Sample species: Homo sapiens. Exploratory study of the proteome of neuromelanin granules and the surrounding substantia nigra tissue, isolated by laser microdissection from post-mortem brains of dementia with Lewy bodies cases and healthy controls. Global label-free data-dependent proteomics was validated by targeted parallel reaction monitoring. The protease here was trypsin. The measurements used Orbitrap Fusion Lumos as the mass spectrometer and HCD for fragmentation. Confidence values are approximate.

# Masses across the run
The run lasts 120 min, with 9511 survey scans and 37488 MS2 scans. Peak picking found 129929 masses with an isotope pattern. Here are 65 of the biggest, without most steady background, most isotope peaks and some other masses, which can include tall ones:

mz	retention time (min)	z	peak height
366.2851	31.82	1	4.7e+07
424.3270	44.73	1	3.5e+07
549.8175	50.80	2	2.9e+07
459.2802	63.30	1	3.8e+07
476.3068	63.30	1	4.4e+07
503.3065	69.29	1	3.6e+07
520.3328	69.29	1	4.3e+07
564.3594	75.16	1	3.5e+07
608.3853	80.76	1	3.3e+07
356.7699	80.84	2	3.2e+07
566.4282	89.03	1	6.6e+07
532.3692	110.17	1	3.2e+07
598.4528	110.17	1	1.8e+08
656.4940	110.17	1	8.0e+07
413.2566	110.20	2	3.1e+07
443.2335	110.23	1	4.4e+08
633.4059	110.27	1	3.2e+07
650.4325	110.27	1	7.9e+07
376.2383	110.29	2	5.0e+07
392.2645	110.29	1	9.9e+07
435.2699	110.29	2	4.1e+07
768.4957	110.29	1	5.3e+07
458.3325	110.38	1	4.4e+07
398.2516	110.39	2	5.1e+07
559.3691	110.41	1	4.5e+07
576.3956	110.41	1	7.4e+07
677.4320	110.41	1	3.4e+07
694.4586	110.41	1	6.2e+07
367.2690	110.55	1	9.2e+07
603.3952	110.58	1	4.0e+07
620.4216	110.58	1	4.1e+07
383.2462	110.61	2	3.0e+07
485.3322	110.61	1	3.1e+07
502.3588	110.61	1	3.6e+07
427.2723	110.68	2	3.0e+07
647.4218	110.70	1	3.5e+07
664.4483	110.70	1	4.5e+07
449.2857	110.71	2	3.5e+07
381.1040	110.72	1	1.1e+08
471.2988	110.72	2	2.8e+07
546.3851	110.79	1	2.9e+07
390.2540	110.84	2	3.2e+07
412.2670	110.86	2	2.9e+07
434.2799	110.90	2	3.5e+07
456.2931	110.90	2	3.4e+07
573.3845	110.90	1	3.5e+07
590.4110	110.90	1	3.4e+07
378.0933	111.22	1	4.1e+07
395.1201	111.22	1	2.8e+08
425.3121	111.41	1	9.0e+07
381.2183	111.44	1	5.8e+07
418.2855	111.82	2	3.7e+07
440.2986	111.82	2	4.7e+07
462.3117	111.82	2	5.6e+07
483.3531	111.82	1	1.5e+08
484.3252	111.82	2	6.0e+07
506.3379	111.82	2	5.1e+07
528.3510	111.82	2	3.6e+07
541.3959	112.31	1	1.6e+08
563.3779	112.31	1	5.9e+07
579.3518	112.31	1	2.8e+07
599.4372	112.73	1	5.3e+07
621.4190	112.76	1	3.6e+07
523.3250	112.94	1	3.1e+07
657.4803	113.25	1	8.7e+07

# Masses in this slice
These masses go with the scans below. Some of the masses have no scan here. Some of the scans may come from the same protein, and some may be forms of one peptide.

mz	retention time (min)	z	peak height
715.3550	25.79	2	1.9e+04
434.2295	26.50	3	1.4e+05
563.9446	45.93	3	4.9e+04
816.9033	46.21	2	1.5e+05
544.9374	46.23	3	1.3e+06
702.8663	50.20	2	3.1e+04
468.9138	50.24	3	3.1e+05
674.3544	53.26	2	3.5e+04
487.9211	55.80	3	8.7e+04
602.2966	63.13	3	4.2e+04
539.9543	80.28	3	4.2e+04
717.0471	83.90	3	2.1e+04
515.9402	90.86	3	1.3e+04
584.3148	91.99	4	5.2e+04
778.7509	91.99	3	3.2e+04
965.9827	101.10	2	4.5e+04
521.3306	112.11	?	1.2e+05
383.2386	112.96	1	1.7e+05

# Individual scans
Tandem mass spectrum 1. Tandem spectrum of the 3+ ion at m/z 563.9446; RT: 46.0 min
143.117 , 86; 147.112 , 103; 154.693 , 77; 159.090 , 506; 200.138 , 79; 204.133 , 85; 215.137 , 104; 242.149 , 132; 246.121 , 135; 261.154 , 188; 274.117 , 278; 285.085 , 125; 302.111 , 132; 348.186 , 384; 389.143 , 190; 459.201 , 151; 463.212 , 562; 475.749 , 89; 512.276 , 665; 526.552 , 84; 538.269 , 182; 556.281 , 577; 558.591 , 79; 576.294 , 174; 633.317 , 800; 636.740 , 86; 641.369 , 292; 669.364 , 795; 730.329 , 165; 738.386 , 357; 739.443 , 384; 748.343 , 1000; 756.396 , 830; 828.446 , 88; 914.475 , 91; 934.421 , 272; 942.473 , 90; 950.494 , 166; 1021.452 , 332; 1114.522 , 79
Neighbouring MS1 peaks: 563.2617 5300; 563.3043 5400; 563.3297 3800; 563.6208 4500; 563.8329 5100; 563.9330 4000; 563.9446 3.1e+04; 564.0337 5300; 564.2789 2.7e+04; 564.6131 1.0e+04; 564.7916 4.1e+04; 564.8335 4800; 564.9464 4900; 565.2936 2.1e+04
Peak identities: 159.090 (Imm-W) | 204.133 (y1) | 246.121 (int. SW-CO) | 261.154 (y2) | 274.117 (int. SW) | 302.111 (int. WD) | 348.186 (y3) | 389.143 (int. SWD) | 459.201 (y8-NH3++) | 463.212 (y4) | 538.269 (b5-H2O) | 556.281 (b5) | 576.294 (y5) | 633.317 (y6) | 641.369 (a6) | 669.364 (b6) | 730.329 (y7-H2O) | 738.386 (b7-H2O) | 748.343 (y7) | 756.396 (b7) | 914.475 (a8) | 934.421 (y8) | 942.473 (b8) | 1021.452 (y9) | 1114.522 (b10)
Best match: NRPTSISWDGLDSGK(+57.02) [0.70]
Source protein: Phosphatidylethanolamine-binding protein 1 (PEBP1, P30086), if the peptide is right

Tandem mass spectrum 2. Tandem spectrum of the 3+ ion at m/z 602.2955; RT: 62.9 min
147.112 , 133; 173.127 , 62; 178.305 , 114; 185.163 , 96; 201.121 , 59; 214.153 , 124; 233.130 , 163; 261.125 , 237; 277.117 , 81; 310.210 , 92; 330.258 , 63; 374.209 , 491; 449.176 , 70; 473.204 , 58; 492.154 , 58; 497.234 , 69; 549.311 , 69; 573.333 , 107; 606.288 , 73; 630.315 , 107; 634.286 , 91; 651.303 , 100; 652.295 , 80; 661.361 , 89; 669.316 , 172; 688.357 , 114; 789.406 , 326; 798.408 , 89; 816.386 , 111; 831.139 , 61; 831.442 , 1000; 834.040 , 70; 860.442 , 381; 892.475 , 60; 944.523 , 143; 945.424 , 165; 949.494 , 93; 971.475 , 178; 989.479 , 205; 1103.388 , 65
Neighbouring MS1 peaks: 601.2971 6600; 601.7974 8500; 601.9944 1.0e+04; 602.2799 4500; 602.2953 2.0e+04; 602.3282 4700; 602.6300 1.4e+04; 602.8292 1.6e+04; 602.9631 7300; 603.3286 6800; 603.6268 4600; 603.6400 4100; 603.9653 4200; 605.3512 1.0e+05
Peak identities: 147.112 (y1) | 497.234 (b5) | 573.333 (y5) | 651.303 (b7-H2O) | 669.316 (b7) | 688.357 (y6) | 789.406 (y7) | 816.386 (b8) | 860.442 (y8) | 945.424 (b9) | 971.475 (y9-H2O) | 989.479 (y9)
Best match: (+57.02)-GPDGLTAFEATDNQAIK [0.70]
Source protein: Myotrophin (MTPN, P58546), if the peptide is right

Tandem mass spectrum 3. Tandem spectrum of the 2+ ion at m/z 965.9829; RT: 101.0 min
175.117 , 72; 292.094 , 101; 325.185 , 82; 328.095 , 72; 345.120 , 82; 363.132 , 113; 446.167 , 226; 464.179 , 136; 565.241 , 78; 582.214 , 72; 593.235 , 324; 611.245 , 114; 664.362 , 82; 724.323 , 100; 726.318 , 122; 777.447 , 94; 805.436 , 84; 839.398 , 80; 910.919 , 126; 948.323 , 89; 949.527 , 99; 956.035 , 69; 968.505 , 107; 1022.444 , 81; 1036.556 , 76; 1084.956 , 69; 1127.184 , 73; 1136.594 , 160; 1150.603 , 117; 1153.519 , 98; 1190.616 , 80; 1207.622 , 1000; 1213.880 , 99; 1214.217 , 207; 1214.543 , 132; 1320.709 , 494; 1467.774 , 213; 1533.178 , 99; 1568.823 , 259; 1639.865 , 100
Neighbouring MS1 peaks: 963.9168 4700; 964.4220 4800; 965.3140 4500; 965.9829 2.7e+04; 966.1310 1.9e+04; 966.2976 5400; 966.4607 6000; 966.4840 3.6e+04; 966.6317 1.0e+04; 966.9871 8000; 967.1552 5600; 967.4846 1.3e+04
Peak identities: 292.094 (b2) | 345.120 (b3-H2O) | 363.132 (b3) | 446.167 (b4-H2O) | 464.179 (b4) | 593.235 (b5-H2O) | 611.245 (b5) | 664.362 (y5) | 724.323 (b6) | 777.447 (y6) | 949.527 (y8) | 1036.556 (y9) | 1150.603 (y10) | 1207.622 (y11) | 1320.709 (y12) | 1467.774 (y13) | 1568.823 (y14) | 1639.865 (y15)
Best match: (+57.02)-M(+15.99)SATFIGNSTAIQELFK [0.70]
Source protein: Tubulin beta-4B chain (TUBB4B, P68371) (or a close relative), if the peptide is right

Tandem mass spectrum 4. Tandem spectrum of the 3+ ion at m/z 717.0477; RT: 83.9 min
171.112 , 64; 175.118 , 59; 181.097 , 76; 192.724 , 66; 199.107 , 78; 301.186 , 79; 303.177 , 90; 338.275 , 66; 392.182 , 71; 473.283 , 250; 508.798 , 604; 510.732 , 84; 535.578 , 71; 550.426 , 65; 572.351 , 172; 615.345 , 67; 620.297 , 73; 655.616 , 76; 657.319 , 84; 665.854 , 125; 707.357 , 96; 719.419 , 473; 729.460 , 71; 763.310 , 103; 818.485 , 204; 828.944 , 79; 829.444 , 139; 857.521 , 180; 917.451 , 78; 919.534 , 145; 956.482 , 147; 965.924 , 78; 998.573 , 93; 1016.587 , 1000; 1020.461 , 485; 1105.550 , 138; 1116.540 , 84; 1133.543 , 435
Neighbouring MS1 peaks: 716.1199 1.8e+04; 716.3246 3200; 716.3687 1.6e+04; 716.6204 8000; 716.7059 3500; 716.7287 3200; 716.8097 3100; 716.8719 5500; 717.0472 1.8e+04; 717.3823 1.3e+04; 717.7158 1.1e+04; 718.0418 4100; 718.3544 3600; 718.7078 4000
Peak identities: 171.112 (b1) | 175.118 (y1) | 181.097 (int. PT-H2O) | 199.107 (int. PT) | 303.177 (y3) | 473.283 (y5) | 508.798 (y10++) | 510.732 (b9++) | 572.351 (y6) | 615.345 (int. PTVFVA) | 657.319 (b12-H2O++) | 719.419 (y7) | 818.485 (y8) | 917.451 (y18-NH3++) | 919.534 (y9) | 998.573 (y10-H2O) | 1016.587 (y10) | 1020.461 (b9) | 1105.550 (a10) | 1133.543 (b10)
Best match: (+57.02)-IKAEYEGDGIPTVFVAVAGR [0.75]
Source protein: Bifunctional phosphoribosylaminoimidazole carboxylase/phosphoribosylaminoimidazole succinocarboxamide synthetase (PAICS, P22234), if the peptide is right

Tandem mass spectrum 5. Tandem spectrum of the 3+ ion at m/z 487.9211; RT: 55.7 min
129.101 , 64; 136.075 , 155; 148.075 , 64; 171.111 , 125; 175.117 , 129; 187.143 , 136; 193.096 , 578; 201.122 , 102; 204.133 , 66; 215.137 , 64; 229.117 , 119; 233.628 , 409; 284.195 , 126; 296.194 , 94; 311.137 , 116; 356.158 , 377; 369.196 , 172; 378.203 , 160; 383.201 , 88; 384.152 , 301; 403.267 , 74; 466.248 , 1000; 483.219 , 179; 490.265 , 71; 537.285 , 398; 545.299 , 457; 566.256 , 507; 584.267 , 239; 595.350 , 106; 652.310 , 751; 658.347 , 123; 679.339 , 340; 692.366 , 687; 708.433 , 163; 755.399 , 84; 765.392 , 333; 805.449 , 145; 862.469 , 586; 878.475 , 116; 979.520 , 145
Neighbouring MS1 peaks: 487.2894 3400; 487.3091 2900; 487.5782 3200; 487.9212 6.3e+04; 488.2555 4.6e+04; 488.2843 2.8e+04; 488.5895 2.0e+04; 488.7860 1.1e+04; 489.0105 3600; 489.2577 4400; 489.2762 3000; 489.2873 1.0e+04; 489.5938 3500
Peak identities: 136.075 (Imm-Y) | 175.117 (y1) | 187.143 (int. TI-CO) | 193.096 (a1) | 201.122 (int. VT) | 215.137 (int. TI) | 229.117 (int. ID) | 233.628 (y4++) | 356.158 (a2) | 369.196 (y3) | 383.201 (y7++) | 384.152 (b2) | 466.248 (y4) | 483.219 (b3) | 490.265 (y9++) | 537.285 (y5) | 566.256 (b4-H2O) | 584.267 (b4) | 652.310 (y6) | 679.339 (b5-H2O) | 765.392 (y7) | 878.475 (y8) | 979.520 (y9)
Best match: (+57.02)-YYVTIIDAPGHR [0.75]
Source protein: Elongation factor 1-alpha 1 (EEF1A1, P68104) (or a close relative), if the peptide is right

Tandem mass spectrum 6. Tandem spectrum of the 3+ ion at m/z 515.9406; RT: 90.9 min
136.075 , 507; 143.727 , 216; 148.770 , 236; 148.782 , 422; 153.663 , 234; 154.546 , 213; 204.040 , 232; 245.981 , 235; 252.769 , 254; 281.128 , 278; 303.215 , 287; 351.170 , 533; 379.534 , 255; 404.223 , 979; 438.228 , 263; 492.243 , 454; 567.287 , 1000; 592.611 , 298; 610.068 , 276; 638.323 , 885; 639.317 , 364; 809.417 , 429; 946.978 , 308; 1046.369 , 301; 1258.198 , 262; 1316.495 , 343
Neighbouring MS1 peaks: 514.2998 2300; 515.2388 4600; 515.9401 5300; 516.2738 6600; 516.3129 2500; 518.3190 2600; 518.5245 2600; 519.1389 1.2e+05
Peak identities: 136.075 (Imm-Y) | 404.223 (y4) | 492.243 (b4) | 567.287 (y5) | 638.323 (y6) | 639.317 (b5) | 809.417 (b7)
Best match: (+57.02)-YSALFLGVAYGATR [0.40]
Source protein: ATP synthase F(0) complex subunit e, mitochondrial (ATP5ME, P56385), if the peptide is right

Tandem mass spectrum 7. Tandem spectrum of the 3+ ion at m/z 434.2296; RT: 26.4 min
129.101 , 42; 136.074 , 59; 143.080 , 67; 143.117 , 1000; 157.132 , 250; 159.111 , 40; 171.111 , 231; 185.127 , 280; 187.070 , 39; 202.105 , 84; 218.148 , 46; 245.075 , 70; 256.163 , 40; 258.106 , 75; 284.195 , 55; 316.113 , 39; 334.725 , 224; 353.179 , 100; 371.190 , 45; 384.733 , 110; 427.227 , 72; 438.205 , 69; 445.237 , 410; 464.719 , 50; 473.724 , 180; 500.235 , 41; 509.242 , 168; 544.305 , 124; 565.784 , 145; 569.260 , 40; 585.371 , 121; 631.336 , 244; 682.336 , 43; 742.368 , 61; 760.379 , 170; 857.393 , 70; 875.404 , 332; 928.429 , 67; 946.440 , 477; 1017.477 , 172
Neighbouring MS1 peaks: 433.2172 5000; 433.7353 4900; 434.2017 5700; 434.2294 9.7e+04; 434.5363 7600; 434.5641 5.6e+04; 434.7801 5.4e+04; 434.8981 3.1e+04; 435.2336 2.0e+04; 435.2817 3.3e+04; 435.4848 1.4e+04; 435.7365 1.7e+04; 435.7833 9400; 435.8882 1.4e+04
Peak identities: 143.117 (a2) | 171.111 (b2) | 284.195 (b3) | 500.235 (y9-H2O++) | 509.242 (y9++) | 565.784 (y10++) | 1017.477 (y9)
Best match: AVIGIGIEEEDR [0.60]
Source protein: Pre-mRNA-processing factor 6 (PRPF6, O94906), if the peptide is right

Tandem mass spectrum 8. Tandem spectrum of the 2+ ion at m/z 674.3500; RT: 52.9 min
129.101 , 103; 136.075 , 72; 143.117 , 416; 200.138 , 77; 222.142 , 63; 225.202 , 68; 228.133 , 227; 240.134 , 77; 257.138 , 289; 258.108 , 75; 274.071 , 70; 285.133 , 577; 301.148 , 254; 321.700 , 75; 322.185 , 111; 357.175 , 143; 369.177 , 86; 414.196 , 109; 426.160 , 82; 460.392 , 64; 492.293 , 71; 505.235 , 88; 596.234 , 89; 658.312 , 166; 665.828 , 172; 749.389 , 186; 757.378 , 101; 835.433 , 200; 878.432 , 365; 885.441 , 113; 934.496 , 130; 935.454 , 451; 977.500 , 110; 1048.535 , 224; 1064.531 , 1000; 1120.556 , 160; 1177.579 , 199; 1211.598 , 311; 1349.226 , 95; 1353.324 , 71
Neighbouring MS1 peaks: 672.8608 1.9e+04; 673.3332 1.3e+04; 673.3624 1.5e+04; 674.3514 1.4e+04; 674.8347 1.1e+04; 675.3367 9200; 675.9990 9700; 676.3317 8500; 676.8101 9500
Peak identities: 129.101 (y1-H2O) | 143.117 (a1) | 200.138 (a2) | 228.133 (b2) | 414.196 (b4) | 665.828 (precursor-NH3++) | 835.433 (y8) | 934.496 (y9) | 1120.556 (y11) | 1177.579 (y12)
Best match: (+57.02)-LGGEVSC(+57.02)LVAGTK [0.35]
Source protein: Electron transfer flavoprotein subunit alpha, mitochondrial (ETFA, P13804), if the peptide is right

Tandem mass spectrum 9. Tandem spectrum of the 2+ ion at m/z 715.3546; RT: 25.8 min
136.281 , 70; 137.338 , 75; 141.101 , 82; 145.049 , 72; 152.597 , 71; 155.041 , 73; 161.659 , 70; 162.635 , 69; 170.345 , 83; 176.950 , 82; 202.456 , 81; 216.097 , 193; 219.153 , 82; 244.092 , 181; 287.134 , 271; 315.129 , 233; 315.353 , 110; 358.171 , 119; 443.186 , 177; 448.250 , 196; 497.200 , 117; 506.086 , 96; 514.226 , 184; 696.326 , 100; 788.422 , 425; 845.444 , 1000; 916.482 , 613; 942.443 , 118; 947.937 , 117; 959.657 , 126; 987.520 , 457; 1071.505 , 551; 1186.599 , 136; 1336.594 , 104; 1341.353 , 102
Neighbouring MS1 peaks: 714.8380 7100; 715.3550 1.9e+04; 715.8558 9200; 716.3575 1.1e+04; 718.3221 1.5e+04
Peak identities: 216.097 (a2) | 244.092 (b2) | 287.134 (a3) | 315.129 (b3) | 443.186 (b4) | 448.250 (y4) | 497.200 (b5-NH3) | 514.226 (b5) | 788.422 (y8) | 845.444 (y9) | 916.482 (y10) | 987.520 (y11)
Best match: (+57.02)-GEAQAAGPSGVSVSR [0.60]; alternatively GE(+57.02)AQAAGPSGVSVSR [0.10]
Source protein: Kelch repeat and BTB domain-containing protein 11 (KBTBD11, O94819), if the peptide is right

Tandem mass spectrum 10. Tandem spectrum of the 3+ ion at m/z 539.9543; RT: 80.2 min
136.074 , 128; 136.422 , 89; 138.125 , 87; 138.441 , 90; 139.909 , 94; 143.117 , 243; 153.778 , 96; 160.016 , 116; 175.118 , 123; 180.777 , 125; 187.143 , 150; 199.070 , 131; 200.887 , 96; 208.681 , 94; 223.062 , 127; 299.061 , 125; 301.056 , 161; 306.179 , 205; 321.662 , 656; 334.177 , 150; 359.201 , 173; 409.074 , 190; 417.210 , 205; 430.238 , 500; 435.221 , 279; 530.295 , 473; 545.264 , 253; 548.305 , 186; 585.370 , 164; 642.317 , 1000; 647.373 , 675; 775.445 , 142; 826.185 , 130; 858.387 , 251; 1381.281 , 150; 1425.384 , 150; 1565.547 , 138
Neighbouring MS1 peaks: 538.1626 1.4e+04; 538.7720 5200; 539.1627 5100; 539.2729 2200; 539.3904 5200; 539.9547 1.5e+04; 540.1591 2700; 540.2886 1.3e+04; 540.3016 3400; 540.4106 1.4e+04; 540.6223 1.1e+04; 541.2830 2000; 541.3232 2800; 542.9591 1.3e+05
Peak identities: 136.074 (Imm-Y) | 143.117 (a1) | 175.118 (y1) | 306.179 (a2) | 321.662 (y6++) | 334.177 (b2) | 359.201 (y3) | 417.210 (b3-H2O) | 430.238 (y4) | 435.221 (b3) | 530.295 (b4-H2O) | 545.264 (y5) | 548.305 (b4) | 642.317 (y6) | 647.373 (b5) | 858.387 (y8)
Best match: (+57.02)-LYTLVLTDPDAPSR [0.75]
Source protein: Phosphatidylethanolamine-binding protein 1 (PEBP1, P30086), if the peptide is right

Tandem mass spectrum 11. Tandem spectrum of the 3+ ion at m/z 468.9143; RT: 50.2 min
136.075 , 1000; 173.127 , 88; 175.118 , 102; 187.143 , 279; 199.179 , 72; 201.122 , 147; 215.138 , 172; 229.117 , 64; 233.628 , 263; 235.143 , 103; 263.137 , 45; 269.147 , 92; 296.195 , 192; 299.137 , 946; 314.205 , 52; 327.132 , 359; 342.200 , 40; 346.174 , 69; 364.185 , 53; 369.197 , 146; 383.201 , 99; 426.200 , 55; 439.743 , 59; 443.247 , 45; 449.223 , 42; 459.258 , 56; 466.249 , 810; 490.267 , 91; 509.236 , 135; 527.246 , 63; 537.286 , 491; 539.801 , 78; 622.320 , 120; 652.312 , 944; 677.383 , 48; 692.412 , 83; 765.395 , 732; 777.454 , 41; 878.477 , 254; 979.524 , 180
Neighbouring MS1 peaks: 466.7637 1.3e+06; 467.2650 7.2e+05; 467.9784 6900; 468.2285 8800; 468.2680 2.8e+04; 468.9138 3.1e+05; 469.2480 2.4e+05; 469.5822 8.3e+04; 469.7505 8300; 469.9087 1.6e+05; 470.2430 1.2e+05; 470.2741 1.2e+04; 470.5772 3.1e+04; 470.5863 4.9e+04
Peak identities: 136.075 (Imm-Y) | 173.127 (int. VT-CO) | 175.118 (y1) | 187.143 (int. TI-CO) | 201.122 (int. VT) | 215.138 (int. TI) | 229.117 (int. ID) | 233.628 (y4++) | 235.143 (int. YV-CO) | 263.137 (int. YV) | 269.147 (y5++) | 296.195 (int. VTI-H2O) | 299.137 (a2) | 314.205 (int. VTI) | 327.132 (b2) | 342.200 (int. IID) | 346.174 (int. YVT-H2O) | 364.185 (int. YVT) | 369.197 (y3) | 383.201 (y7++) | 426.200 (b3) | 439.743 (y8++) | 443.247 (int. TIID) | 449.223 (y4-NH3) | 466.249 (y4) | 490.267 (y9++) | 509.236 (b4-H2O) | 527.246 (b4) | 537.286 (y5) | 539.801 (y10++) | 622.320 (b5-H2O) | 652.312 (y6) | 765.395 (y7) | 878.477 (y8) | 979.524 (y9)
Best match: YYVTIIDAPGHR [0.99]
Source protein: Elongation factor 1-alpha 1 (EEF1A1, P68104) (or a close relative)

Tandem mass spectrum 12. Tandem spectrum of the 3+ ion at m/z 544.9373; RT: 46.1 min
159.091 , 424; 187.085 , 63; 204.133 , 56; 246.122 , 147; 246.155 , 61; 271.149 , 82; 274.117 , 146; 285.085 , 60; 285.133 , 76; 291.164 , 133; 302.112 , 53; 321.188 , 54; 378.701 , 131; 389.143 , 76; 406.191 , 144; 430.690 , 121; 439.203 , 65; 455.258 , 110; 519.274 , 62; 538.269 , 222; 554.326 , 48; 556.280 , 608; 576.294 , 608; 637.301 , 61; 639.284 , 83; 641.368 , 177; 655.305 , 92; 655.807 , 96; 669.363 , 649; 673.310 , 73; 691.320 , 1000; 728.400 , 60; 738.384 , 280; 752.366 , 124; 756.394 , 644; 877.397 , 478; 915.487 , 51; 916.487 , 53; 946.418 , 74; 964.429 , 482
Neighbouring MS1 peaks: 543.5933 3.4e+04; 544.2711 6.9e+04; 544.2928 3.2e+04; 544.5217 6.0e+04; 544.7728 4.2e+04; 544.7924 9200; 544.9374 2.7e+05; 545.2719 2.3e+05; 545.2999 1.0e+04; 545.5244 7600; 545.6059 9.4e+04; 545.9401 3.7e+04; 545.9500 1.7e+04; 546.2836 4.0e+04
Peak identities: 159.091 (Imm-W) | 204.133 (y2) | 246.122 (int. SW-CO) | 271.149 (b2) | 274.117 (int. SW) | 291.164 (y3) | 302.112 (int. WD) | 378.701 (b7++) | 389.143 (int. SWD) | 406.191 (y4) | 430.690 (y8-NH3++) | 439.203 (y8++) | 519.274 (y5) | 538.269 (b5-H2O) | 556.280 (b5) | 576.294 (y6) | 641.368 (a6) | 669.363 (b6) | 673.310 (y7-H2O) | 691.320 (y7) | 728.400 (a7) | 738.384 (b7-H2O) | 756.394 (b7) | 877.397 (y8) | 946.418 (y9-H2O) | 964.429 (y9)
Best match: NRPTSISWDGLDSGK [0.99]
Source protein: Phosphatidylethanolamine-binding protein 1 (PEBP1, P30086)

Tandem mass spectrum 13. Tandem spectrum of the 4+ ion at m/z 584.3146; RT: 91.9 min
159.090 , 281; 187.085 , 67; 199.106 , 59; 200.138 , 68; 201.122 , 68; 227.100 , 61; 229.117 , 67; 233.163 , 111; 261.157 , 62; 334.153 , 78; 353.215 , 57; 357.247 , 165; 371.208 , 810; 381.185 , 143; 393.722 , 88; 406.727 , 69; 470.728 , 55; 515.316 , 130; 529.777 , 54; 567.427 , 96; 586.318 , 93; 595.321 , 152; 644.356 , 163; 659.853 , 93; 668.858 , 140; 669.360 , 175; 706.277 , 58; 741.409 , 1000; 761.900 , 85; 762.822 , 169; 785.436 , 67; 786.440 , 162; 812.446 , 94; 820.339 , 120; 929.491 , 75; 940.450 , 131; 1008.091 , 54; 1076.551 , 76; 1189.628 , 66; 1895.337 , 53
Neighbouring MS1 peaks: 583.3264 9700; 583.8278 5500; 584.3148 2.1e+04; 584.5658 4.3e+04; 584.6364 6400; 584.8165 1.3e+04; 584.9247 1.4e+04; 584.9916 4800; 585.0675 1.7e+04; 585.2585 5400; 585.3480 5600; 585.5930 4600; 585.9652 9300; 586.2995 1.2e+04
Peak identities: 159.090 (Imm-W) | 199.106 (int. PE-CO) | 201.122 (int. DL-CO) | 227.100 (int. PE) | 229.117 (int. DL) | 233.163 (int. FI-CO) | 261.157 (int. FI) | 334.153 (int. FW) | 357.247 (y3) | 371.208 (y7++) | 406.727 (y8++) | 515.316 (y5) | 529.777 (b9-H2O++) | 586.318 (b10-H2O++) | 595.321 (b10++) | 644.356 (y6) | 659.853 (b11-H2O++) | 668.858 (b11++) | 669.360 (b11++ isotope) | 741.409 (y7) | 761.900 (b12++) | 812.446 (y8) | 929.491 (b8) | 1076.551 (b9) | 1189.628 (b10)
Best match: ESKKEDLVFIFWAPESAPLK [0.90]
Source protein: Cofilin-1 (CFL1, P23528) (or a close relative)

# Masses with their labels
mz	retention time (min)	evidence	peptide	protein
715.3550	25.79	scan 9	(+57.02)-GEAQAAGPSGVSVSR (uncertain)	KBTBD11, if the peptide is right
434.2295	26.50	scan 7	AVIGIGIEEEDR (uncertain)	PRPF6, if the peptide is right
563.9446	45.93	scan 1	NRPTSISWDGLDSGK(+57.02) (uncertain)	PEBP1, if the peptide is right
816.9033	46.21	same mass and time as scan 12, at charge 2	NRPTSISWDGLDSGK	PEBP1
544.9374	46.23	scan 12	NRPTSISWDGLDSGK	PEBP1
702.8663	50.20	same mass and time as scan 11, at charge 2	YYVTIIDAPGHR	EEF1A1 (or a close relative)
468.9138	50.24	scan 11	YYVTIIDAPGHR	EEF1A1 (or a close relative)
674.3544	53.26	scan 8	(+57.02)-LGGEVSC(+57.02)LVAGTK (only a guess)	ETFA, if the peptide is right
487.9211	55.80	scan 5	(+57.02)-YYVTIIDAPGHR (uncertain)	EEF1A1 (or a close relative), if the peptide is right
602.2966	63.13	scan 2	(+57.02)-GPDGLTAFEATDNQAIK (uncertain)	MTPN, if the peptide is right
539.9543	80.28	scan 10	(+57.02)-LYTLVLTDPDAPSR (uncertain)	PEBP1, if the peptide is right
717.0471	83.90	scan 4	(+57.02)-IKAEYEGDGIPTVFVAVAGR (uncertain)	PAICS, if the peptide is right
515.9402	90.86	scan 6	(+57.02)-YSALFLGVAYGATR (only a guess)	ATP5ME, if the peptide is right
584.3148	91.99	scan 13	ESKKEDLVFIFWAPESAPLK	CFL1 (or a close relative)
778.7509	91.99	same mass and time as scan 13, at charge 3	ESKKEDLVFIFWAPESAPLK	CFL1 (or a close relative)
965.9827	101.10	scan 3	(+57.02)-M(+15.99)SATFIGNSTAIQELFK (uncertain)	TUBB4B (or a close relative), if the peptide is right
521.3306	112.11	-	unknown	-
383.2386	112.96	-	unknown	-